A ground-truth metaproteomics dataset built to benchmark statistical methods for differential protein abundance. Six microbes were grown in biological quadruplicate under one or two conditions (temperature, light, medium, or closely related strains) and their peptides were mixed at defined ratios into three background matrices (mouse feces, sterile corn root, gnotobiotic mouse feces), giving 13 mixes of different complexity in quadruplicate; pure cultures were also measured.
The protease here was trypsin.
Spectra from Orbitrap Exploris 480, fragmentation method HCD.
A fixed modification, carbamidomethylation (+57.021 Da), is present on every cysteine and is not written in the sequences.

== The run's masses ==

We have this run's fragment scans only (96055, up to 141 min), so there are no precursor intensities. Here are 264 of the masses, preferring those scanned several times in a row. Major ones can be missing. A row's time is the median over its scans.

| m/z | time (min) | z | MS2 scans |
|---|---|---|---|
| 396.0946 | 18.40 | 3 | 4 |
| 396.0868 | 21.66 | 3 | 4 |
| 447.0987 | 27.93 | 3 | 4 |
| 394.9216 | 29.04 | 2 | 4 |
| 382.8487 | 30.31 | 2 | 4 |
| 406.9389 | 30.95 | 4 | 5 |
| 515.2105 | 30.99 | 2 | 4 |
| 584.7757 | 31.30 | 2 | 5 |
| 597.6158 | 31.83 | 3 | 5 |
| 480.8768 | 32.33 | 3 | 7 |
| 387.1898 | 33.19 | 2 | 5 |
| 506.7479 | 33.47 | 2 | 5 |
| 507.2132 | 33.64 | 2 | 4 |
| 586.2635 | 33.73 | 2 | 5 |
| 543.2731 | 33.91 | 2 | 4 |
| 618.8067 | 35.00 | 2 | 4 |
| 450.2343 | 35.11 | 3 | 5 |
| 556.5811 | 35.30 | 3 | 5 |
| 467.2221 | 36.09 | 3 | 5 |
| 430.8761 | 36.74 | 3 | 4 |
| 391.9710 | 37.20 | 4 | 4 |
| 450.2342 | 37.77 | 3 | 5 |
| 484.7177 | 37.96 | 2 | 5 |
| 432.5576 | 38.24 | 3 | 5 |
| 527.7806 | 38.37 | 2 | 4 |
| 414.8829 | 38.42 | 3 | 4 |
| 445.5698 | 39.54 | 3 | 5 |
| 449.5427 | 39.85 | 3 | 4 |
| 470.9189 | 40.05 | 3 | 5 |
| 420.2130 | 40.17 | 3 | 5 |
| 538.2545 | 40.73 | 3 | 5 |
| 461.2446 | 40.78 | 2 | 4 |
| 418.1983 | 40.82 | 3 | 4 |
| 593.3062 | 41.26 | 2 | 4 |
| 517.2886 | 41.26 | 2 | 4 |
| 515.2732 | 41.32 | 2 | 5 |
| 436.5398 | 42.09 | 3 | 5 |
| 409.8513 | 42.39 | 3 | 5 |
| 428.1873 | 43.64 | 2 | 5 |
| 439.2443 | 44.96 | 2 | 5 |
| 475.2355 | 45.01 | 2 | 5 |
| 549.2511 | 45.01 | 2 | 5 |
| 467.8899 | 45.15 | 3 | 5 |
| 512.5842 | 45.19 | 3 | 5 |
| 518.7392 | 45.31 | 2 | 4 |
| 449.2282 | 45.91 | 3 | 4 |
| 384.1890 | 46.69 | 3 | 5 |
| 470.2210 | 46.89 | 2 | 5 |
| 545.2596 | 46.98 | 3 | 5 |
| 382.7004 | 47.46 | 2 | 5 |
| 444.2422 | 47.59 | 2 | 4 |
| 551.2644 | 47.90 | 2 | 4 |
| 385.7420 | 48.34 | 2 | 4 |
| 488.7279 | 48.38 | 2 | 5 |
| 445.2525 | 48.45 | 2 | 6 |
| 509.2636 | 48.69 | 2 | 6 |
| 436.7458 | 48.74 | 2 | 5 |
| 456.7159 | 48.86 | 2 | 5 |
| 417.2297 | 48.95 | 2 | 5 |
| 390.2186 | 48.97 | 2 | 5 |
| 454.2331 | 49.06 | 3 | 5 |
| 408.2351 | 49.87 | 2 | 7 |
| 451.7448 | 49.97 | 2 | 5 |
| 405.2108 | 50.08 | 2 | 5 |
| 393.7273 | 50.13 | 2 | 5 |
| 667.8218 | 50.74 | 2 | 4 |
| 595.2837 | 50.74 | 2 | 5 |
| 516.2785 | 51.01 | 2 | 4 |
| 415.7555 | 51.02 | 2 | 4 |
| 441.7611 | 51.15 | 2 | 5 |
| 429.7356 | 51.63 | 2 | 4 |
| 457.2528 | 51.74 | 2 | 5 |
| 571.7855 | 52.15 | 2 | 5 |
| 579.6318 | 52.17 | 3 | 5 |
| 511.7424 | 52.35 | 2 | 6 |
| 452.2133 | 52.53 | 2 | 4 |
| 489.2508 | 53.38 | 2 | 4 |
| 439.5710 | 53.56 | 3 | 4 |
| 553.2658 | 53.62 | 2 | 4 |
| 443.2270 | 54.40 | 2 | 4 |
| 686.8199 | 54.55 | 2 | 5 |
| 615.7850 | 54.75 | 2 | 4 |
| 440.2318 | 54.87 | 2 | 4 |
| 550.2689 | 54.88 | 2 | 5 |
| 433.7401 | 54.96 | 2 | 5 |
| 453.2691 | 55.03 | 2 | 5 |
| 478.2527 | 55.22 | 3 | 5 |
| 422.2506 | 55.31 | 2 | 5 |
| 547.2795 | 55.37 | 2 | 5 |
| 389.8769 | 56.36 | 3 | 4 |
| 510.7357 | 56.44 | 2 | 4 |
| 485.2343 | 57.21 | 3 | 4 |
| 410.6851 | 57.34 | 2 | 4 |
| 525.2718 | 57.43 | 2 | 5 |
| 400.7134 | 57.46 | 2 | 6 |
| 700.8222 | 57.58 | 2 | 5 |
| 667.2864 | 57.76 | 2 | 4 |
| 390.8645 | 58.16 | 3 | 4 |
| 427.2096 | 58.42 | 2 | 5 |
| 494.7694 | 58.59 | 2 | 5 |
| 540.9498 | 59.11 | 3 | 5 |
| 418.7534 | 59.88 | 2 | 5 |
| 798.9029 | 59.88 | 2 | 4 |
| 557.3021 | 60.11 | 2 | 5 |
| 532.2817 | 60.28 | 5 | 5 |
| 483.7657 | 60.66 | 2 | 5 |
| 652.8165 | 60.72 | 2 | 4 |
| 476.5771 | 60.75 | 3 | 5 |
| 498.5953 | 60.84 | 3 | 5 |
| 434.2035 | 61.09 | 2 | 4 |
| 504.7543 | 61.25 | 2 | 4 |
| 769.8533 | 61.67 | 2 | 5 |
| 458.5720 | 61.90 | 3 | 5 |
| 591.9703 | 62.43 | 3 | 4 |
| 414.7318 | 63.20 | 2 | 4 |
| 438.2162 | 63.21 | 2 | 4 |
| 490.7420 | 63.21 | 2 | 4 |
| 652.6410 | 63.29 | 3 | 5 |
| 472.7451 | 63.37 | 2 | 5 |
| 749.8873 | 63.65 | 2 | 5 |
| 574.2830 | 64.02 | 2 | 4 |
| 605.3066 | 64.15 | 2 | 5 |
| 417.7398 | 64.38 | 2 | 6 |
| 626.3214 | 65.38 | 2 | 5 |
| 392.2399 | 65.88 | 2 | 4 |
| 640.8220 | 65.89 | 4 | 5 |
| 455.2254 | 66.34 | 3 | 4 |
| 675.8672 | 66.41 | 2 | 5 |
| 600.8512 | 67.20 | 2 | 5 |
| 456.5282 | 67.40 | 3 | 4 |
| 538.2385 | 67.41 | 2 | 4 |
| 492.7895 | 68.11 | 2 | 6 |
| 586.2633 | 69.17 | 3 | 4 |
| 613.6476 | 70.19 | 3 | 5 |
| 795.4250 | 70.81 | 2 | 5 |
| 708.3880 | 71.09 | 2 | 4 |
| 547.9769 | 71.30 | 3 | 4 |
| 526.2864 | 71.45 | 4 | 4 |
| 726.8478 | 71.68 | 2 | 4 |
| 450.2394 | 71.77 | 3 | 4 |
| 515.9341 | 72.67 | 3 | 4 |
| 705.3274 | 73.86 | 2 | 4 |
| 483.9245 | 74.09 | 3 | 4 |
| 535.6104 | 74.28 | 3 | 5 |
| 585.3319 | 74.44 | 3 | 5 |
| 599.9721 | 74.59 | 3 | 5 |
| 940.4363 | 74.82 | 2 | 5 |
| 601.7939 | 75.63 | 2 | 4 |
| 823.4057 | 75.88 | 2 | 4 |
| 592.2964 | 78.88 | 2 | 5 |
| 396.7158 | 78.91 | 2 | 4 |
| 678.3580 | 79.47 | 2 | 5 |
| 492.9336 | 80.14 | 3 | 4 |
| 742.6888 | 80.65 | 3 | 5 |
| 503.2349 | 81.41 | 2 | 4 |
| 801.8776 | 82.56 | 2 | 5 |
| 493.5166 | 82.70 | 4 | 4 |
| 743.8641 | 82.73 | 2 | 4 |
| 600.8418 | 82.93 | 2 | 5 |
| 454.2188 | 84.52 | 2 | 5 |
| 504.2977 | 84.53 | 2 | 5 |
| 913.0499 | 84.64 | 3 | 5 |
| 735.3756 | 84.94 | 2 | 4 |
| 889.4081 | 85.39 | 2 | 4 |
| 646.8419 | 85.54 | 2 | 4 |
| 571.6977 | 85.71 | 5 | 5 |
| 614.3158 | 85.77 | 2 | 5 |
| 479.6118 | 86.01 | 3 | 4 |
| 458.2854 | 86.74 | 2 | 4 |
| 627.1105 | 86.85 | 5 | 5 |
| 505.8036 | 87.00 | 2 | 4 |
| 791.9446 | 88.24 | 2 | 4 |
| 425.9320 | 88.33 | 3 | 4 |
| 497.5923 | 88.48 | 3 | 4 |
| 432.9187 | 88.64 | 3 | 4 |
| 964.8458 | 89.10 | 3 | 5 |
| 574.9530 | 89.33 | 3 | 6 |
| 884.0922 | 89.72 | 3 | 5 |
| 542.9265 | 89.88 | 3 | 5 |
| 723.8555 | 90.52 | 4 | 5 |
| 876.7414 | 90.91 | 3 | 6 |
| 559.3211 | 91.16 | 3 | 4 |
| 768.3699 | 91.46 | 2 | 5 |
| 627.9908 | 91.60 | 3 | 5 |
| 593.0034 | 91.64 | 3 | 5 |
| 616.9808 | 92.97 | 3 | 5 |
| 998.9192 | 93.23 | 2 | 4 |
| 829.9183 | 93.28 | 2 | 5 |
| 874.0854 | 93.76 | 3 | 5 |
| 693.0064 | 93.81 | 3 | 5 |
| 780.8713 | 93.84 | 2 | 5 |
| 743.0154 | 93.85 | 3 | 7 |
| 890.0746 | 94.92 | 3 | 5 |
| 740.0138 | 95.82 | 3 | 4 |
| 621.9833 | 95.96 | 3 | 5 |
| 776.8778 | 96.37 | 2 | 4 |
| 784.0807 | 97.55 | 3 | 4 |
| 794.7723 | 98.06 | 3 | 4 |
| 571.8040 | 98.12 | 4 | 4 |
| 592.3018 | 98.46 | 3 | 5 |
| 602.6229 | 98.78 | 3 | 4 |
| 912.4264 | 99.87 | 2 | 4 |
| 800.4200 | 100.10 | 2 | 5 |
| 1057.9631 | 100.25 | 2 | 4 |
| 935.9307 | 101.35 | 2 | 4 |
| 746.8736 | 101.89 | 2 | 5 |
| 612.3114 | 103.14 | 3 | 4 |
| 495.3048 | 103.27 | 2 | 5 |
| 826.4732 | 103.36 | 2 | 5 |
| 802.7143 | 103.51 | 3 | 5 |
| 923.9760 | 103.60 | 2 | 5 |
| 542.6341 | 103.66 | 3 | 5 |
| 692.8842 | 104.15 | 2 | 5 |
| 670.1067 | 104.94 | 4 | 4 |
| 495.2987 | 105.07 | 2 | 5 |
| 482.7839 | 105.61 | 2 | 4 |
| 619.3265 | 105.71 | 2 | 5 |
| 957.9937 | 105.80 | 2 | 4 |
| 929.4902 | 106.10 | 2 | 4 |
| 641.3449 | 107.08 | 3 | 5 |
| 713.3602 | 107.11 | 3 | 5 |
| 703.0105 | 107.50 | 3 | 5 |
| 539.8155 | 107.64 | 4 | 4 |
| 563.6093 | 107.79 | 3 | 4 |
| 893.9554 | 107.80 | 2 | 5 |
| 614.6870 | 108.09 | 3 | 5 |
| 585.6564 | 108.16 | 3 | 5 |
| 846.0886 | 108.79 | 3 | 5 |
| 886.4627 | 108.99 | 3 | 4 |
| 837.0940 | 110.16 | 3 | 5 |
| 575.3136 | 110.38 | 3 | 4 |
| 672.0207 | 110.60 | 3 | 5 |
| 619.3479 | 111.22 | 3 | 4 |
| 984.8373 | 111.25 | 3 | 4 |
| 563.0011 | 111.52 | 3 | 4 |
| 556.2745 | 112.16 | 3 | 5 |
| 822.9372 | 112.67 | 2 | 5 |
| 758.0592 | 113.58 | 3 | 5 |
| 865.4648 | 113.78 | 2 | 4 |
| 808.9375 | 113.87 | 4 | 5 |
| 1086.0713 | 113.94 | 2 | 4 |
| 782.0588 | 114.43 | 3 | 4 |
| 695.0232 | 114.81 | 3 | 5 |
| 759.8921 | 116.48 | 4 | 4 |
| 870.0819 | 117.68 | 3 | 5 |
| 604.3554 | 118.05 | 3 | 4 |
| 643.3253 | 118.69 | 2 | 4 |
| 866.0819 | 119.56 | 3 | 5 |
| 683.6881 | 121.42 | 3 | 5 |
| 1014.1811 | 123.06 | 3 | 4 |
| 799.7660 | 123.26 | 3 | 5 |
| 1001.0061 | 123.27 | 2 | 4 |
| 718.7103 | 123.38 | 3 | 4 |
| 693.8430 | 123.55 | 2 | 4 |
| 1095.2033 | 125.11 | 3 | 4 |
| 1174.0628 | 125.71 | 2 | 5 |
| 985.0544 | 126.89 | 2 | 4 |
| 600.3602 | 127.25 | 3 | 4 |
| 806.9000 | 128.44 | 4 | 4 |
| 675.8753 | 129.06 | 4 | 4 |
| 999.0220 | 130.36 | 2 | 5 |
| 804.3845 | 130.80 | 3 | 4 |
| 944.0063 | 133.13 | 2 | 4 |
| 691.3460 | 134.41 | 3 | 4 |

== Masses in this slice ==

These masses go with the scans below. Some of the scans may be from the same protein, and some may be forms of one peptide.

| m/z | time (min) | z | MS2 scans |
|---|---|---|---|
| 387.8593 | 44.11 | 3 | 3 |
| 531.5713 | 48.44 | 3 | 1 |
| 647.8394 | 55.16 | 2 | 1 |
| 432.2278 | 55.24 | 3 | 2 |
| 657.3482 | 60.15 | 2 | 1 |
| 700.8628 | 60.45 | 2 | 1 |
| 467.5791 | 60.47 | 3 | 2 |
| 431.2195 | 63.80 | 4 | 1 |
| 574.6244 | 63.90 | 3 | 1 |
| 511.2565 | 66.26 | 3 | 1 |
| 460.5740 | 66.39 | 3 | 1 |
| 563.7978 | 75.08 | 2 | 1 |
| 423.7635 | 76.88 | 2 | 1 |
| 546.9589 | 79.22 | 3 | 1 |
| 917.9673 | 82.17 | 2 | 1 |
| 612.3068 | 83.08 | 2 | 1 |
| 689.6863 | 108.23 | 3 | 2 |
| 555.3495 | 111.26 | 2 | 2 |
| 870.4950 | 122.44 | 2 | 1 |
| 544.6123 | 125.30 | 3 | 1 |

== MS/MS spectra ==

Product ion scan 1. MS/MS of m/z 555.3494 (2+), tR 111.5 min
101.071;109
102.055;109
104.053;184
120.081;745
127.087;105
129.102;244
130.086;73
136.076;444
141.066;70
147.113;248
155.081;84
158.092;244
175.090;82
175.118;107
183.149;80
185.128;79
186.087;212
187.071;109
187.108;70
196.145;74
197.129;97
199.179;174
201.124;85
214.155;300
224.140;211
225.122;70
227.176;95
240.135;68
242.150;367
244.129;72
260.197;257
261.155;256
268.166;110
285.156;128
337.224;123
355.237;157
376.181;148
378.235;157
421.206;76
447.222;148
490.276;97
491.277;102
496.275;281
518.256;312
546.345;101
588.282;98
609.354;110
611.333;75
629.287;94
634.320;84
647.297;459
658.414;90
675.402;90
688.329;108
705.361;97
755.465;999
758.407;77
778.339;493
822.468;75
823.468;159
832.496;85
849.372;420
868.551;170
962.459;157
Labelled peaks: 101.071 = a1, 129.102 = y1-H2O, 130.086 = y1-NH3, 147.113 = y1, 214.155 = a2, 224.140 = b2-H2O, 225.122 = b2-NH3, 242.150 = b2, 260.197 = y2, 268.166 = int IPG, 337.224 = b3-H2O, 355.237 = b3, 378.235 = y7++, 496.275 = int PGILD, 546.345 = parent-H2O++, 658.414 = y6, 755.465 = y7, 832.496 = b8-H2O, 868.551 = y8
Potential peptides:
#1 QLIPGILDIK: 0.99
From: Stress-response A/B barrel domain-containing protein (RL1050, Q1MKF8, Rhizobium johnstonii)
Apparently also in the isolation window: NAVSVYALAMEAADGGK, 3+, precursor 556.27. Ions: 186.087 = b2, 261.155 = y3, 285.156 = b3, 376.181 = y4, 447.222 = y5, 518.256 = y6, 634.320 = b6, 647.297 = y7, 705.361 = b7, 778.339 = y8, 849.372 = y9, 962.459 = y10

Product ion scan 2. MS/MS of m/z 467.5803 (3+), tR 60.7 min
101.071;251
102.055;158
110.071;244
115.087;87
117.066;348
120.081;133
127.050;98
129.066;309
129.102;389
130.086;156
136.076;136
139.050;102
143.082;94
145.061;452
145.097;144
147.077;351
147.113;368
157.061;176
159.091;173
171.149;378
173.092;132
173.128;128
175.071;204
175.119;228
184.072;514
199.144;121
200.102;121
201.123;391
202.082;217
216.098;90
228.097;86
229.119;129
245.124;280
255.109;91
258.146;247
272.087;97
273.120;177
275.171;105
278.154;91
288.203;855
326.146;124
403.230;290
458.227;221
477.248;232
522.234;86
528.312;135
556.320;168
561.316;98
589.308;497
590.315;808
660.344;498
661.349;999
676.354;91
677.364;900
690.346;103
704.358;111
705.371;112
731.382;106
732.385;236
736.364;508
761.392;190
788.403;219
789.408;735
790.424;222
Labelled peaks: 101.071 = immonium Q, 110.071 = immonium H, 120.081 = immonium F, 129.102 = y1-H2O, 130.086 = y1-NH3, 147.077 = a2, 147.113 = y1, 157.061 = b2-H2O, 175.071 = b2, 258.146 = y2-NH3, 272.087 = b3-H2O, 275.171 = y2, 556.320 = y9++
Potential peptides:
#1 SSDPTHQFLIQK: 0.90
From: ATP synthase subunit a (atpB, Q1MKT2, Rhizobium johnstonii)
Apparently also in the isolation window: GSGAAWDLR, 2+, precursor 466.73. Ions: 145.061 = b2, 175.119 = y1, 202.082 = b3, 273.120 = b4, 288.203 = y2, 403.230 = y3, 589.308 = y4, 660.344 = y5, 731.382 = y6, 788.403 = y7

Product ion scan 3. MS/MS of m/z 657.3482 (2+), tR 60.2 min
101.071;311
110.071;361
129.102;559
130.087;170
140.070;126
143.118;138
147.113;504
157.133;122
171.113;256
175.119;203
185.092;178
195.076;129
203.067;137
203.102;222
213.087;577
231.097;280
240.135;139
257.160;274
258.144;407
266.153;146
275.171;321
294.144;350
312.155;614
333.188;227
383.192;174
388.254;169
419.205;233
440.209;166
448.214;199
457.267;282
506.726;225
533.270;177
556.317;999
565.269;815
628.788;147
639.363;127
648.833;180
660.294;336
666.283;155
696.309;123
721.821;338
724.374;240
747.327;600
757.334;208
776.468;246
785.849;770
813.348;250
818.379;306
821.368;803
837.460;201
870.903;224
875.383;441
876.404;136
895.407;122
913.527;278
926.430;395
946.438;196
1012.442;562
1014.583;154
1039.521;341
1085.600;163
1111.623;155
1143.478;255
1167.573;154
Relative to scan 2, this peptide measures about 87.04 Da lighter. Shared peaks include that scan's y1, y2 and y9++.
Labelled peaks: 101.071 = immonium Q, 110.071 = immonium H, 129.102 = y1-H2O, 130.087 = y1-NH3, 147.113 = y1, 203.067 = b2, 257.160 = y2-H2O, 258.144 = y2-NH3, 275.171 = y2, 388.254 = y3, 457.267 = y7++, 556.317 = y9++, 648.833 = parent-NH3++, 666.283 = b6, 724.374 = int PTHQFL, 776.468 = y6, 813.348 = b7, 913.527 = y7, 926.430 = b8, 1014.583 = y8, 1039.521 = b9, 1111.623 = y9, 1167.573 = b10
Potential peptides:
#1 SDPTHQFLIQK: 0.99
From: ATP synthase subunit a (atpB, Q1MKT2, Rhizobium johnstonii)

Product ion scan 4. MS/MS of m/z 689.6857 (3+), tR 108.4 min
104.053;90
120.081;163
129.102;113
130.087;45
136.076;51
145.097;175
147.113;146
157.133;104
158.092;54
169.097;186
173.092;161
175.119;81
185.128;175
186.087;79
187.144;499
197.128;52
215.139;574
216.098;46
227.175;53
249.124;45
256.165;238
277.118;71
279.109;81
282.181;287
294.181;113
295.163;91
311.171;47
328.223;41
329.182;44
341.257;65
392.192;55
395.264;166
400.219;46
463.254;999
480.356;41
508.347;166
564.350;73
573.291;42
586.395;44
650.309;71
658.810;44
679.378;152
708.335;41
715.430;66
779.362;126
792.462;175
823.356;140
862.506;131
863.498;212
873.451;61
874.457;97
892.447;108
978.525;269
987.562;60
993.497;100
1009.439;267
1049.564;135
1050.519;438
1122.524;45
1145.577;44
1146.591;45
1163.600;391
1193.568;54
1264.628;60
Labelled peaks: 104.053 = immonium M, 120.081 = immonium F, 129.102 = y1-H2O, 130.087 = y1-NH3, 145.097 = a2, 147.113 = y1, 173.092 = b2, 586.395 = y6, 715.430 = y7, 862.506 = y8, 873.451 = y16-H2O++
Potential peptides:
#1 TAMTNDDKQSLFEAIAALK: 0.90
From: Stress-response A/B barrel domain-containing protein (RL1050, Q1MKF8, Rhizobium johnstonii)
Apparently also in the isolation window: TLIGTIEDTMGVK, 2+, precursor 689.37. Ions: 215.139 = b2, 328.223 = b3, 779.362 = y7, 892.447 = y8, 993.497 = y9, 1050.519 = y10, 1163.600 = y11

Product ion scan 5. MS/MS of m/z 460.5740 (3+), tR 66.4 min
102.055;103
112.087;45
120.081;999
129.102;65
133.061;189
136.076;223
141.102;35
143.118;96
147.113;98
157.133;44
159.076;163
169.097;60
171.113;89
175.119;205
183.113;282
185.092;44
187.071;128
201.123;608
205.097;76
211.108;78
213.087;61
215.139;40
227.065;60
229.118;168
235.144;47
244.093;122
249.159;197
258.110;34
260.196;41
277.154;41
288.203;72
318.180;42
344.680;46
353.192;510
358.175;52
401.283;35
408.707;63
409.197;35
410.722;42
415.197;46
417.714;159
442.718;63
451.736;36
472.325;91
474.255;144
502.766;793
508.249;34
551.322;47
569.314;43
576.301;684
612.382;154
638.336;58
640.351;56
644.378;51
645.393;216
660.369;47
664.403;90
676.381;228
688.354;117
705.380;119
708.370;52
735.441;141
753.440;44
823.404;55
Labelled peaks: 102.055 = a1, 112.087 = immonium R-NH3, 120.081 = immonium F, 136.076 = immonium Y, 143.118 = int GL-CO, 171.113 = int GL, 175.119 = y1, 201.123 = a2, 205.097 = int FG, 211.108 = b2-H2O, 229.118 = b2, 318.180 = int FGL, 344.680 = y6-NH3++, 353.192 = y6++, 358.175 = b3-H2O, 408.707 = y7-H2O++, 409.197 = y7-NH3++, 415.197 = b4-H2O, 417.714 = y7++, 474.255 = y8++, 502.766 = y9++, 576.301 = y10++, 688.354 = y6-NH3, 705.380 = y6
Potential peptides:
#1 EVFGLEPGGYRR: 0.99
From: Guanine/cytosine deaminase (RL2287, Q1MGY8, Rhizobium johnstonii)

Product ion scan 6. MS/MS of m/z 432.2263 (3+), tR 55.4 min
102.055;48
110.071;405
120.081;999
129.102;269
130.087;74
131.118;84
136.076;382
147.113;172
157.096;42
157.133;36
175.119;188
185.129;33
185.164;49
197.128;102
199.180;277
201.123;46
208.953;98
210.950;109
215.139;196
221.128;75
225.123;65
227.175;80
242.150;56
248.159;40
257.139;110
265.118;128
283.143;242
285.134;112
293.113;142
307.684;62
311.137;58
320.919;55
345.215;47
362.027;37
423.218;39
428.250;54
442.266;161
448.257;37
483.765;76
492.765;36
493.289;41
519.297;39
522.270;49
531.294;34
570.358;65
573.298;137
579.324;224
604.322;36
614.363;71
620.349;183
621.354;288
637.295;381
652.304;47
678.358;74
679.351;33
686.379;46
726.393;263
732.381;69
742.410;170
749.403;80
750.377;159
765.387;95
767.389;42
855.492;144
Labelled peaks: 102.055 = immonium E, 120.081 = immonium F, 129.102 = y1-H2O, 130.087 = y1-NH3, 136.076 = immonium Y, 147.113 = y1, 248.159 = y2, 283.143 = a2, 311.137 = b2, 345.215 = y3, 428.250 = y8++, 442.266 = y4, 483.765 = y9-H2O++, 492.765 = y9++, 570.358 = y5, 742.410 = y7, 855.492 = y8
Potential peptides:
#1 FYELGDKPPTK: 0.99
From: Guanine/cytosine deaminase (RL2287, Q1MGY8, Rhizobium johnstonii)

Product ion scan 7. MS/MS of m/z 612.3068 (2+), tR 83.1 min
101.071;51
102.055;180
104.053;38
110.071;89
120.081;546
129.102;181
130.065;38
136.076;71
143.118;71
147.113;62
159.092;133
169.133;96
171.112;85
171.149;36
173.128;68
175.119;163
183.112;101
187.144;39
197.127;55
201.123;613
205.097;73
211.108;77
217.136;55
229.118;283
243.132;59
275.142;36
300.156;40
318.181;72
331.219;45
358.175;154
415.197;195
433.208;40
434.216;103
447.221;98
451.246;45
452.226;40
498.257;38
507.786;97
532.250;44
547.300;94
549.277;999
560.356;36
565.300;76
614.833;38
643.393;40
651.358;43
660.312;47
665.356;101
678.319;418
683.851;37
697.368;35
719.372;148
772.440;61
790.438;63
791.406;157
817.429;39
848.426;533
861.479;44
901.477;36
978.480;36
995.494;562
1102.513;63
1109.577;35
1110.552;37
Against scan 5, this peptide measures about 156.10 Da lighter. Shared peaks include that scan's b2 and y1. Moved by the same mass, divided by the ion's charge: that scan's y6 to 549.277 (y5 here), y6++ to 275.142 (y5++ here).
Labelled peaks: 102.055 = a1, 120.081 = immonium F, 136.076 = immonium Y, 143.118 = int GL-CO, 171.112 = int GL, 175.119 = y1, 201.123 = a2, 205.097 = int FG, 211.108 = b2-H2O, 229.118 = b2, 243.132 = int LE, 275.142 = y5++, 300.156 = int GLE, 318.181 = int FGL, 358.175 = b3-H2O, 415.197 = b4-H2O, 433.208 = b4, 434.216 = y4-H2O, 447.221 = int FGLE, 452.226 = y4, 532.250 = y5-NH3, 549.277 = y5, 660.312 = y6-H2O, 678.319 = y6, 791.406 = y7, 848.426 = y8, 995.494 = y9
Potential peptides:
#1 EVFGLEPGGYR: 0.99
From: Guanine/cytosine deaminase (RL2287, Q1MGY8, Rhizobium johnstonii)

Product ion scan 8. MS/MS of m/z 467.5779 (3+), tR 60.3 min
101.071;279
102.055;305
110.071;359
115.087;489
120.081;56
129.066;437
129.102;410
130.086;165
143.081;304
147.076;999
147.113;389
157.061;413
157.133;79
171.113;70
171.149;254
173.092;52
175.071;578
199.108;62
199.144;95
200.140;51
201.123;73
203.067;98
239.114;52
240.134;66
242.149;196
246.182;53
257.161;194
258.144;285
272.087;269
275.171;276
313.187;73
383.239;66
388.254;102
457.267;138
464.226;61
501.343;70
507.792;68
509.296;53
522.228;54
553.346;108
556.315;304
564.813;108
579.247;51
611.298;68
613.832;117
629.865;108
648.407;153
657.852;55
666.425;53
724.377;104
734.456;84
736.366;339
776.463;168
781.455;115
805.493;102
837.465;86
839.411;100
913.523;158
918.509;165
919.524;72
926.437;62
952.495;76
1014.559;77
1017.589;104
The same precursor as scan 2 and at about the same time. Recurring here: scan 2's b2, y1, y2 and y9++.
Labelled peaks: 101.071 = immonium Q, 110.071 = immonium H, 120.081 = immonium F, 129.102 = y1-H2O, 130.086 = y1-NH3, 147.076 = a2, 147.113 = y1, 157.061 = b2-H2O, 171.113 = int PT-CO, 175.071 = b2, 199.108 = int PT, 203.067 = int SD, 239.114 = int TH, 242.149 = int IQ, 257.161 = y2-H2O, 258.144 = y2-NH3, 272.087 = b3-H2O, 275.171 = y2, 388.254 = y3, 457.267 = y7++, 464.226 = int PTHQ, 501.343 = y4, 507.792 = y8++, 556.315 = y9++, 611.298 = int PTHQF, 613.832 = y10++, 648.407 = y5, 724.377 = int PTHQFL, 776.463 = y6, 913.523 = y7
Potential peptides:
#1 SSDPTHQFLIQK: 0.99
From: ATP synthase subunit a (atpB, Q1MKT2, Rhizobium johnstonii)

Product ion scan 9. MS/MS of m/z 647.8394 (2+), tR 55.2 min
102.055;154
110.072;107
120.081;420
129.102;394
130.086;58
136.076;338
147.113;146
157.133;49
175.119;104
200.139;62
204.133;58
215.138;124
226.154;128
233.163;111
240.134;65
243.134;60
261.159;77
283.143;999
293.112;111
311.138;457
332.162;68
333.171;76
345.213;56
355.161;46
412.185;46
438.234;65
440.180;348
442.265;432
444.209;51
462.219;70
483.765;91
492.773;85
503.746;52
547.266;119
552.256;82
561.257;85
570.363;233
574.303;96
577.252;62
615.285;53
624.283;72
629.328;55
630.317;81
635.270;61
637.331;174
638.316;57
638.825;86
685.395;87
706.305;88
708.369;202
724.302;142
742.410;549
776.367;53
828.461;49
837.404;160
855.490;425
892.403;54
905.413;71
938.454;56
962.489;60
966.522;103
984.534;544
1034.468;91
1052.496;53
The same neutral mass as scan 6, in a different charge state and at about the same time. The peaks in common include scan 6's b2, y1, y3, y4, y5, y7, y8 and y9++.
Labelled peaks: 102.055 = immonium E, 120.081 = immonium F, 129.102 = y1-H2O, 130.086 = y1-NH3, 136.076 = immonium Y, 147.113 = y1, 215.138 = int EL-CO, 226.154 = int KP, 243.134 = int EL, 283.143 = a2, 293.112 = int YE, 311.138 = b2, 345.213 = y3, 412.185 = a3, 438.234 = int DKPP, 440.180 = b3, 442.265 = y4, 483.765 = y9-H2O++, 492.773 = y9++, 570.363 = y5, 574.303 = y10++, 638.825 = parent-H2O++, 742.410 = y7, 855.490 = y8, 966.522 = y9-H2O, 984.534 = y9
Potential peptides:
#1 FYELGDKPPTK: 0.99
From: Guanine/cytosine deaminase (RL2287, Q1MGY8, Rhizobium johnstonii)

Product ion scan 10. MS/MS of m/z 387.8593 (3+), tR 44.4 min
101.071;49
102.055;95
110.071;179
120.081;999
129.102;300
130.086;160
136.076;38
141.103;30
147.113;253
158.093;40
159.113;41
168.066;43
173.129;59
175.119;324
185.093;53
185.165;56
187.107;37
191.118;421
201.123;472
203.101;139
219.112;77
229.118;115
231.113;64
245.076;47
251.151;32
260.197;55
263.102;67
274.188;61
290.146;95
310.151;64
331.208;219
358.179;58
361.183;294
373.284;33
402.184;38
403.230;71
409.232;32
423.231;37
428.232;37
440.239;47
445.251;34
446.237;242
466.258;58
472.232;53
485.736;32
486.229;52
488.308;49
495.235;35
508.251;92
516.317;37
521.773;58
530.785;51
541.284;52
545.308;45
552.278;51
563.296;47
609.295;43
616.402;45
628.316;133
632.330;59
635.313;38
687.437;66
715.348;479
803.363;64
Labelled peaks: 102.055 = immonium E, 110.071 = immonium H, 120.081 = immonium F, 158.093 = y1-NH3, 175.119 = y1, 290.146 = y2, 310.151 = b3, 361.183 = y3, 423.231 = b4, 485.736 = y8-H2O++, 486.229 = y8-NH3++, 508.251 = y4, 552.278 = b5, 609.295 = y5, 635.313 = b6-H2O
Potential peptides:
#1 ATHIETFADR isolated at M+1: 0.90
From: ATPase for vicibactin siderophore transport (fhuC, Q1M7H8, Rhizobium johnstonii)

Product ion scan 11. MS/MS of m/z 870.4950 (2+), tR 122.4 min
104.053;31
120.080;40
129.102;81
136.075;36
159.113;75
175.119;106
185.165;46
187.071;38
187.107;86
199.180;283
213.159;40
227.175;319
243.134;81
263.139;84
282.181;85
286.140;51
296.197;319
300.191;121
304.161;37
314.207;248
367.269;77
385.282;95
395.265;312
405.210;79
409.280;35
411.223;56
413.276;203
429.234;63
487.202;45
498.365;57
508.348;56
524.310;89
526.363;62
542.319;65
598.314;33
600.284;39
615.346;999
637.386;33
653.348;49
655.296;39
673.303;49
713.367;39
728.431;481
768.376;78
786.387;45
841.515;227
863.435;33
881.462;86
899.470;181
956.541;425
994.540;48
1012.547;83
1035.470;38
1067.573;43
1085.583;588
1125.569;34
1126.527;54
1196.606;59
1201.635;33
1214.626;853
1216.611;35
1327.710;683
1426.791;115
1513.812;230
Labelled peaks: 159.113 = int SV-CO, 175.119 = y1, 185.165 = int VL-CO, 187.107 = int SV, 199.180 = a2, 213.159 = int VL, 227.175 = b2, 243.134 = int LE, 282.181 = int LSV-H2O, 296.197 = b3-H2O, 300.191 = int LSV, 304.161 = y2, 314.207 = b3, 385.282 = a4, 395.265 = b4-H2O, 405.210 = y3, 413.276 = b4, 429.234 = int SVLE, 487.202 = int LEED, 498.365 = a5, 508.348 = b5-H2O, 526.363 = b5, 598.314 = y5-NH3, 615.346 = y5, 637.386 = b6-H2O, 728.431 = y6, 841.515 = y7, 881.462 = b8-H2O, 899.470 = b8, 956.541 = y8, 994.540 = b9-H2O, 1012.547 = b9, 1067.573 = y9-H2O, 1085.583 = y9, 1196.606 = y10-H2O, 1214.626 = y10, 1327.710 = y11, 1426.791 = y12, 1513.812 = y13
Potential peptides:
#1 LLSVLEEDILPLTER: 0.99
From: Guanine/cytosine deaminase (RL2287, Q1MGY8, Rhizobium johnstonii)

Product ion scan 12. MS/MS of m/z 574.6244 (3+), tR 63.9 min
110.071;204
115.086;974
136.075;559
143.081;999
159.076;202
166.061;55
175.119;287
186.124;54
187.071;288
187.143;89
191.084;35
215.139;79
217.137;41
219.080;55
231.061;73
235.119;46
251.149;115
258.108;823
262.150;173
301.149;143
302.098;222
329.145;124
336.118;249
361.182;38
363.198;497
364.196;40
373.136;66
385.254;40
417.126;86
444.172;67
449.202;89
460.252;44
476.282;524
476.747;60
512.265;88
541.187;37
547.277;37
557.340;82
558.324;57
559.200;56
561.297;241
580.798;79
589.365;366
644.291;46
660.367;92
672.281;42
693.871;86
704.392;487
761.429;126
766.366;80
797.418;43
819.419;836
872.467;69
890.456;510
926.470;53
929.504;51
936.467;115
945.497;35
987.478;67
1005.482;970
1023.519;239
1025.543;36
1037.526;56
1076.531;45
Labelled peaks: 110.071 = immonium H, 136.075 = immonium Y, 175.119 = y1, 336.118 = b3, 361.182 = y3, 449.202 = b4, 460.252 = y4, 512.265 = y9++, 561.297 = y5, 580.798 = y10++, 660.367 = y6, 693.871 = y12++, 797.418 = y7, 926.470 = y8, 1023.519 = y9
Potential peptides:
#1 DGYLIHPEHVTVGER: 0.99
From: Stress-response A/B barrel domain-containing protein (RL1050, Q1MKF8, Rhizobium johnstonii)
Apparently also in the isolation window: AADADDLLTSR, 2+, precursor 574.28. Ions: 143.081 = b2, 258.108 = b3, 262.150 = y2, 329.145 = b4, 363.198 = y3, 444.172 = b5, 476.282 = y4, 559.200 = b6, 589.365 = y5, 672.281 = b7, 704.392 = y6, 819.419 = y7, 890.456 = y8, 1005.482 = y9

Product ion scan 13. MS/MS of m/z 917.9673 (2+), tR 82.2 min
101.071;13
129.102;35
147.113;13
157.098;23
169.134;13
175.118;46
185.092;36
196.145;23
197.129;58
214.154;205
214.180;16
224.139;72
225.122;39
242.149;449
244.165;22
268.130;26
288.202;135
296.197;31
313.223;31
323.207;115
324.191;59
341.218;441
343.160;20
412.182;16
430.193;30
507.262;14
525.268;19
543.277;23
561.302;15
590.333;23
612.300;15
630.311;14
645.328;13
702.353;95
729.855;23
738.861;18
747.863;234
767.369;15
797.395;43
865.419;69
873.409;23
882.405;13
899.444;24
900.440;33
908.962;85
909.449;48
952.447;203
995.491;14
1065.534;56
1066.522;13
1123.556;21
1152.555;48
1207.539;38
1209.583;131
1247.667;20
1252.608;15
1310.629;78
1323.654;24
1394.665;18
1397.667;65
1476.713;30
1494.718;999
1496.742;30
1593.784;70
Labelled peaks: 101.071 = a1, 157.098 = int PS-CO, 169.134 = int VP-CO, 175.118 = y1, 185.092 = int PS, 197.129 = int VP, 214.154 = a2, 224.139 = b2-H2O, 225.122 = b2-NH3, 242.149 = b2, 288.202 = y2, 313.223 = a3, 323.207 = b3-H2O, 324.191 = b3-NH3, 341.218 = b3, 343.160 = int PSTG, 430.193 = int PSTGS, 543.277 = int PSTGSI, 645.328 = y5, 702.353 = y6, 738.861 = y14-H2O++, 747.863 = y14++, 797.395 = y15++, 865.419 = y7, 908.962 = parent-H2O++, 909.449 = parent-NH3++, 952.447 = y8, 1065.534 = y9, 1152.555 = y10, 1209.583 = y11, 1310.629 = y12, 1397.667 = y13, 1476.713 = y14-H2O, 1494.718 = y14, 1593.784 = y15
Potential peptides:
#1 QLVPSTGSISYGNQDLR: 0.99
From: ATPase for vicibactin siderophore transport (fhuC, Q1M7H8, Rhizobium johnstonii)

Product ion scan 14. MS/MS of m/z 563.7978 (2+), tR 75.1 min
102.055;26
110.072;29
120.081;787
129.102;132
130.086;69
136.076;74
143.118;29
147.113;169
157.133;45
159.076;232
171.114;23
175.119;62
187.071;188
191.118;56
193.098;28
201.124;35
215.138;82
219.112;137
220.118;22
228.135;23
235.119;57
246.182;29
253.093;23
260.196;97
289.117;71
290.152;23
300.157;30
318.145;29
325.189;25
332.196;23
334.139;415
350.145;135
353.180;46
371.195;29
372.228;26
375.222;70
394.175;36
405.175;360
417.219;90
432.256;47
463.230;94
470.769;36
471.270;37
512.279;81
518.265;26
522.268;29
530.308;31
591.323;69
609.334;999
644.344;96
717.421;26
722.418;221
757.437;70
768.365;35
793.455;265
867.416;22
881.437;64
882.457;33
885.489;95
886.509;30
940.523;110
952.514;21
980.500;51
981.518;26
Labelled peaks: 110.072 = immonium H, 120.081 = immonium F, 129.102 = y1-H2O, 130.086 = y1-NH3, 147.113 = y1, 159.076 = a2, 187.071 = b2, 191.118 = int AF-CO, 219.112 = int AF, 235.119 = int PH, 253.093 = int HD, 260.196 = y2, 332.196 = int FAI, 334.139 = b3, 350.145 = int PHD, 375.222 = y3, 405.175 = b4, 463.230 = int IPHD, 470.769 = y8++, 471.270 = y8++ iso1, 512.279 = y4, 518.265 = b5, 591.323 = y5-H2O, 609.334 = y5, 722.418 = y6, 793.455 = y7, 940.523 = y8
Potential peptides:
#1 DAFAIPHDLK: 0.99
From: Guanine/cytosine deaminase (RL2287, Q1MGY8, Rhizobium johnstonii)
Apparently also in the isolation window: ELGALNIGGAGR, 2+, precursor 564.31. Ions: 175.119 = y1, 300.157 = b3, 371.195 = b4, 417.219 = y5, 644.344 = y7, 885.489 = y10

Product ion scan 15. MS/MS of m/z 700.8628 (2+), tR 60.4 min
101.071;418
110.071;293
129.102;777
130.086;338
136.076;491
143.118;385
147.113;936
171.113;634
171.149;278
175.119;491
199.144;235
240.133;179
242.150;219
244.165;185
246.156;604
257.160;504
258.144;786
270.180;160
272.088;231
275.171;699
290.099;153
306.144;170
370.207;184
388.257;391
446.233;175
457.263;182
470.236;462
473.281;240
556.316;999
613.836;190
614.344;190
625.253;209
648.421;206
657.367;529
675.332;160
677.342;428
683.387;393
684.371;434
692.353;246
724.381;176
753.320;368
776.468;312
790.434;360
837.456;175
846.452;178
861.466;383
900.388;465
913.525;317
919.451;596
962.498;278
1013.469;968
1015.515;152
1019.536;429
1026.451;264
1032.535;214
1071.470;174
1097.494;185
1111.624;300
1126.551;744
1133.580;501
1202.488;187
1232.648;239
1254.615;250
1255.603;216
Same neutral mass as scan 8, in a different charge state and at about the same time. The peaks in common include scan 8's y1, y2, y3, y6, y7, y7++, y9++ and y10++.
Labelled peaks: 101.071 = immonium Q, 110.071 = immonium H, 129.102 = y1-H2O, 130.086 = y1-NH3, 147.113 = y1, 257.160 = y2-H2O, 258.144 = y2-NH3, 272.088 = b3-H2O, 275.171 = y2, 290.099 = b3, 388.257 = y3, 457.263 = y7++, 556.316 = y9++, 613.836 = y10++, 625.253 = b6, 692.353 = parent-NH3++, 724.381 = int PTHQFL, 753.320 = b7, 776.468 = y6, 900.388 = b8, 913.525 = y7, 1013.469 = b9, 1111.624 = y9, 1126.551 = b10, 1254.615 = b11
Potential peptides:
#1 SSDPTHQFLIQK: 0.99
From: ATP synthase subunit a (atpB, Q1MKT2, Rhizobium johnstonii)
Apparently also in the isolation window: LGAQISTGVEPSSR, 2+, precursor 701.37. Ions: 171.113 = b2, 175.119 = y1, 242.150 = b3, 370.207 = b4, 446.233 = y4, 919.451 = y9, 1032.535 = y10

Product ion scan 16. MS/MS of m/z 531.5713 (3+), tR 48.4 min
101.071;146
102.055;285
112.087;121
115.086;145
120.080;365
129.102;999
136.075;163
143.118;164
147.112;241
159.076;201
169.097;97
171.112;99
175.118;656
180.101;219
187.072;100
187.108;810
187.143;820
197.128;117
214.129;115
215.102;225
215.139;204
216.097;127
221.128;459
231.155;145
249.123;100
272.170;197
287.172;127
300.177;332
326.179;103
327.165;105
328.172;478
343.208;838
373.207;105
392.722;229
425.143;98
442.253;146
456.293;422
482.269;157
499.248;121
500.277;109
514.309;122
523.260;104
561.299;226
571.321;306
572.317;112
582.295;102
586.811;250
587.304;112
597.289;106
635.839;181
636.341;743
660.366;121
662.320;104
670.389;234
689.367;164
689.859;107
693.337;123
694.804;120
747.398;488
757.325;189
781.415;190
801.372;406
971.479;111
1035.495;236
Labelled peaks: nothing assigned
Potential peptides: unassigned

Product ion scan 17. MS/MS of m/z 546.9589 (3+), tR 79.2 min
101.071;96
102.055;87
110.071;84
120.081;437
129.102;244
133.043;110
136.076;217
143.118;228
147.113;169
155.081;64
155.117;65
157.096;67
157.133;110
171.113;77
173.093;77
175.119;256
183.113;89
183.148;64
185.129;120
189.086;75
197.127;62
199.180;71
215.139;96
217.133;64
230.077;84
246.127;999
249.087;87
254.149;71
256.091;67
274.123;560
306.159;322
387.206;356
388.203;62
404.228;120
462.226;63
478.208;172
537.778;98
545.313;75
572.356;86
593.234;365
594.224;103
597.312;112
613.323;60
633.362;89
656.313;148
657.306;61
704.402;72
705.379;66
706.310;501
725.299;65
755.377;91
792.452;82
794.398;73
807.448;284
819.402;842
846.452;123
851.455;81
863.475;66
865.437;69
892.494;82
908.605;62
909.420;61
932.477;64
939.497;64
Labelled peaks: 102.055 = immonium E, 110.071 = immonium H, 120.081 = immonium F, 129.102 = y1-H2O, 147.113 = y1, 217.133 = a2, 462.226 = y5, 656.313 = y7, 755.377 = y8, 939.497 = y10
Potential peptides:
#1 FPAGEVVALVGHNGSGK: 0.90
From: ATPase for vicibactin siderophore transport (fhuC, Q1M7H8, Rhizobium johnstonii)
Apparently also in the isolation window: CLLIDGDMR, 2+, precursor 546.76. Ions: 175.119 = y1, 274.123 = b2, 306.159 = y2, 387.206 = b3, 478.208 = y4, 593.234 = y5, 819.402 = y7

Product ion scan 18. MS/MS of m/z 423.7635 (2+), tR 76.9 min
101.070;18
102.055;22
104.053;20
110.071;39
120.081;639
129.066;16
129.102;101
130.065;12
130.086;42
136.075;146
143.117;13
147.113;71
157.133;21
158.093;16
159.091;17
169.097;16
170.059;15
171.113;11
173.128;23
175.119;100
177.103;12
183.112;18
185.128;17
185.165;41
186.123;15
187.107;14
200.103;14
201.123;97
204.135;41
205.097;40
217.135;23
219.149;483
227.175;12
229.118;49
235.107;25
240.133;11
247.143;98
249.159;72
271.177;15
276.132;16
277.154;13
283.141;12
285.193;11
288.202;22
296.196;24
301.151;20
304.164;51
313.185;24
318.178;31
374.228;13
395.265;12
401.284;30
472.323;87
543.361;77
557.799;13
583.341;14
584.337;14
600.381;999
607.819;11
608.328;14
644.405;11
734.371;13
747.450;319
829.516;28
Labelled peaks: 101.070 = int GA-CO, 120.081 = immonium F, 129.066 = int GA, 157.133 = int AI-CO, 158.093 = y1-NH3, 175.119 = y1, 177.103 = int FG-CO, 185.128 = int AI, 200.103 = int GAA, 205.097 = int FG, 219.149 = a2, 227.175 = int IL, 247.143 = b2, 271.177 = y2-NH3, 276.132 = int FGA, 288.202 = y2, 304.164 = b3, 313.185 = int GAAI, 374.228 = y7++, 401.284 = y3, 472.323 = y4, 543.361 = y5, 600.381 = y6, 747.450 = y7
Potential peptides:
#1 VFGAAILR: 0.99
From: Guanine/cytosine deaminase (RL2287, Q1MGY8, Rhizobium johnstonii)

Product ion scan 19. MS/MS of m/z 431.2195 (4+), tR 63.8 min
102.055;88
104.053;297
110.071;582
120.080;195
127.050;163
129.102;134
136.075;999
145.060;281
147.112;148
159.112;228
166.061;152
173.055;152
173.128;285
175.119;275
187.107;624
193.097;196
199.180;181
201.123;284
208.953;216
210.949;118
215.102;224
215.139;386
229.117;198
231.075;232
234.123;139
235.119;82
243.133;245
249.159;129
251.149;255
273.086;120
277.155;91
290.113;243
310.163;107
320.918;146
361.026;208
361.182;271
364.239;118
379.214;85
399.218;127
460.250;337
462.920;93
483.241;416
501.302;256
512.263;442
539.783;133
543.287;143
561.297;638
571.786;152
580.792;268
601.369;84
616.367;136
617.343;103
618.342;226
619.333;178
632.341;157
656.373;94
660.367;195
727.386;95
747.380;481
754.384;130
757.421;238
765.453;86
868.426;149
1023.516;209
The same neutral mass as scan 12, in a different charge state and at about the same time. Shared peaks include scan 12's y1, y3, y4, y5, y6, y9, y9++ and y10++.
Labelled peaks: 102.055 = immonium E, 110.071 = immonium H, 136.075 = immonium Y, 145.060 = a2, 173.055 = b2, 175.119 = y1, 361.182 = y3, 399.218 = y7++, 460.250 = y4, 462.920 = y12+++, 512.263 = y9++, 543.287 = y5-H2O, 561.297 = y5, 571.786 = y10-H2O++, 580.792 = y10++, 660.367 = y6, 1023.516 = y9
Potential peptides:
#1 DGYLIHPEHVTVGER: 0.99
From: Stress-response A/B barrel domain-containing protein (RL1050, Q1MKF8, Rhizobium johnstonii)

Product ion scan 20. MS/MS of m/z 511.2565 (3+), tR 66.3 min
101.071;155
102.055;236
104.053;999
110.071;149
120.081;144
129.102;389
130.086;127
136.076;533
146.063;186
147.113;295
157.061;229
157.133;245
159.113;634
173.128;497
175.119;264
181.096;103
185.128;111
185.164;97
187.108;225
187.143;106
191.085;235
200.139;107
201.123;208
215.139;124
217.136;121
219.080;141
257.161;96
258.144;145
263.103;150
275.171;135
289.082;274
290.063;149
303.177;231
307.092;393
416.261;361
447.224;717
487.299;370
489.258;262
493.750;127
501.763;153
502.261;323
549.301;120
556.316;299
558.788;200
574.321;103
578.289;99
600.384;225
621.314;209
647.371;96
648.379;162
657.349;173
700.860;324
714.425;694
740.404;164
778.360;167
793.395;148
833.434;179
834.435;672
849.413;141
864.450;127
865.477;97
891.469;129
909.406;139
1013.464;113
Against scan 2, this peptide measures about 131.03 Da heavier. Recurring here: scan 2's y1, y2 and y9++.
Labelled peaks: 101.071 = immonium Q, 104.053 = immonium M, 110.071 = immonium H, 120.081 = immonium F, 129.102 = y1-H2O, 130.086 = y1-NH3, 147.113 = y1, 191.085 = a2, 219.080 = b2, 257.161 = y2-H2O, 258.144 = y2-NH3, 275.171 = y2, 556.316 = y9++, 657.349 = y11++, 700.860 = y12++
Potential peptides:
#1 MSSDPTHQFLIQK: 0.90
From: ATP synthase subunit a (atpB, Q1MKT2, Rhizobium johnstonii)

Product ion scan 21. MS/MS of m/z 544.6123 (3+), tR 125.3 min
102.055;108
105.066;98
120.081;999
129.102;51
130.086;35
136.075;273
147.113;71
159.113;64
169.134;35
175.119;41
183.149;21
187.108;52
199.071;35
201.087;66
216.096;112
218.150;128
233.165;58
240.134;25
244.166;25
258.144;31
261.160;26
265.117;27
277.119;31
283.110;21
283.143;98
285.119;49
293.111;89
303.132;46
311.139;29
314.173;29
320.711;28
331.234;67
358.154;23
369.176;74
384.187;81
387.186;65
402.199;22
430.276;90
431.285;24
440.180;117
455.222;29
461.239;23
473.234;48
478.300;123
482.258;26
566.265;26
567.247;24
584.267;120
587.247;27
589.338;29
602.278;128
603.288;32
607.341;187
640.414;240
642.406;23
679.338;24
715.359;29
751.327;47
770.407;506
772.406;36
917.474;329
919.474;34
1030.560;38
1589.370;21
Labelled peaks: 102.055 = immonium E, 120.081 = immonium F, 129.102 = y1-H2O, 130.086 = y1-NH3, 136.075 = immonium Y, 147.113 = y1, 159.113 = int SV-CO, 187.108 = int SV, 199.071 = b2-NH3, 201.087 = int AE, 216.096 = b2, 218.150 = y2, 233.165 = int IF-CO, 240.134 = int SVA-H2O, 258.144 = int SVA, 261.160 = int IF, 265.117 = int YE-CO, 277.119 = int EF, 283.143 = int FY-CO, 285.119 = b3-H2O, 293.111 = int YE, 303.132 = b3, 311.139 = int FY, 314.173 = int AEI, 331.234 = y3, 384.187 = b4-H2O, 387.186 = int SVAE, 402.199 = b4, 440.180 = int FYE, 455.222 = b5-H2O, 461.239 = int AEIF, 473.234 = b5, 478.300 = y4, 584.267 = b6-H2O, 587.247 = int FYEF, 589.338 = y5-H2O, 602.278 = b6, 607.341 = y5, 715.359 = b7, 770.407 = y6, 917.474 = y7, 1030.560 = y8
Potential peptides:
#1 SQSVAEIFYEFIAK: 0.99
From: ATP synthase subunit a (atpB, Q1MKT2, Rhizobium johnstonii)

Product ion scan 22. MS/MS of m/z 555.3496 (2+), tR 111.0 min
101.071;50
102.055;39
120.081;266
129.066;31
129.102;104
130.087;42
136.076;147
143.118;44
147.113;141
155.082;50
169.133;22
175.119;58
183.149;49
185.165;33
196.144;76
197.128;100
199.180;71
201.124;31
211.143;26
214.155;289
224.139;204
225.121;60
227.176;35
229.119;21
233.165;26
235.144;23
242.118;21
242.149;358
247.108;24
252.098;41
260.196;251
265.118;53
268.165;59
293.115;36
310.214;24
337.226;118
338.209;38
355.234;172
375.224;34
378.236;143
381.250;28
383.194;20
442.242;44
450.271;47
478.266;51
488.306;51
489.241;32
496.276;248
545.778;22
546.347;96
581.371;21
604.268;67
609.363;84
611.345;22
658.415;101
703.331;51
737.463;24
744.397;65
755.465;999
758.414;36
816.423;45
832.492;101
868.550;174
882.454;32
The same precursor as scan 1 and at about the same time. The peaks in common include that scan's b2, b3, y1, y2, y6, y7, y7++ and y8.
Labelled peaks: 101.071 = a1, 129.102 = y1-H2O, 130.087 = y1-NH3, 147.113 = y1, 155.082 = int PG, 183.149 = int IP-CO, 199.180 = int LI-CO, 201.124 = int LD-CO, 211.143 = int IP, 214.155 = a2, 224.139 = b2-H2O, 225.121 = b2-NH3, 227.176 = int LI, 229.119 = int LD, 242.149 = b2, 260.196 = y2, 268.165 = int IPG, 337.226 = b3-H2O, 338.209 = b3-NH3, 355.234 = b3, 375.224 = y3, 378.236 = y7++, 381.250 = int LIPG, 488.306 = y4, 496.276 = int PGILD, 546.347 = parent-H2O++, 609.363 = int PGILDI, 658.415 = y6, 755.465 = y7, 832.492 = b8-H2O, 868.550 = y8
Potential peptides:
#1 QLIPGILDIK: 0.99
From: Stress-response A/B barrel domain-containing protein (RL1050, Q1MKF8, Rhizobium johnstonii)

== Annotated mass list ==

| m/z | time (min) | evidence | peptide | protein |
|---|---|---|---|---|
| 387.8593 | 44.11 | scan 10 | ATHIETFADR isolated at M+1 | fhuC |
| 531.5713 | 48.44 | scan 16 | unknown | - |
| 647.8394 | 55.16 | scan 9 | FYELGDKPPTK | Guanine/cytosine deaminase (Q1MGY8) |
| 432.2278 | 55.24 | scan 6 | FYELGDKPPTK | Guanine/cytosine deaminase (Q1MGY8) |
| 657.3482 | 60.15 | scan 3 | SDPTHQFLIQK | atpB |
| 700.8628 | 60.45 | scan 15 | SSDPTHQFLIQK | atpB |
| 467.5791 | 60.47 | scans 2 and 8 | SSDPTHQFLIQK | atpB |
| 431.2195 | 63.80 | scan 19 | DGYLIHPEHVTVGER | Stress-response A/B barrel domain-containing protein (Q1MKF8) |
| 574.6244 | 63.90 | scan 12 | DGYLIHPEHVTVGER | Stress-response A/B barrel domain-containing protein (Q1MKF8) |
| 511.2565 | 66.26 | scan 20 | MSSDPTHQFLIQK | atpB |
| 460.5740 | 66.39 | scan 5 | EVFGLEPGGYRR | Guanine/cytosine deaminase (Q1MGY8) |
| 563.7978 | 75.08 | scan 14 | DAFAIPHDLK | Guanine/cytosine deaminase (Q1MGY8) |
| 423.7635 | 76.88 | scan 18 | VFGAAILR | Guanine/cytosine deaminase (Q1MGY8) |
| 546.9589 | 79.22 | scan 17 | FPAGEVVALVGHNGSGK | fhuC |
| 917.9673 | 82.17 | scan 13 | QLVPSTGSISYGNQDLR | fhuC |
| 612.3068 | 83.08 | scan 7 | EVFGLEPGGYR | Guanine/cytosine deaminase (Q1MGY8) |
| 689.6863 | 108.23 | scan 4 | TAMTNDDKQSLFEAIAALK | Stress-response A/B barrel domain-containing protein (Q1MKF8) |
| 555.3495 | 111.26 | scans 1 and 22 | QLIPGILDIK | Stress-response A/B barrel domain-containing protein (Q1MKF8) |
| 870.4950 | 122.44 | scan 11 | LLSVLEEDILPLTER | Guanine/cytosine deaminase (Q1MGY8) |
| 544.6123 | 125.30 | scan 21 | SQSVAEIFYEFIAK | atpB |

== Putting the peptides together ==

- Scans 1, 4, 12, 19 and 22: 3 peptides of Stress-response A/B barrel domain-containing protein (RL1050, Q1MKF8, Rhizobium johnstonii). These scans cover residues 12-40 and 69-83 of its 102 residues.
- Scans 2, 3, 8, 15, 20 and 21: 4 peptides of ATP synthase subunit a (atpB, Q1MKT2, Rhizobium johnstonii). These scans cover residues 1-13 and 58-71 of its 250 residues.
- Scans 5, 6, 7, 9, 11, 14 and 18: 6 peptides of Guanine/cytosine deaminase (RL2287, Q1MGY8, Rhizobium johnstonii). These scans cover residues 10-24, 32-39, 69-79, 116-125 and 129-140 of its 195 residues.
- Scans 10, 13 and 17: 3 peptides of ATPase for vicibactin siderophore transport (fhuC, Q1M7H8, Rhizobium johnstonii). These scans cover residues 38-54, 64-80 and 138-147 of its 269 residues.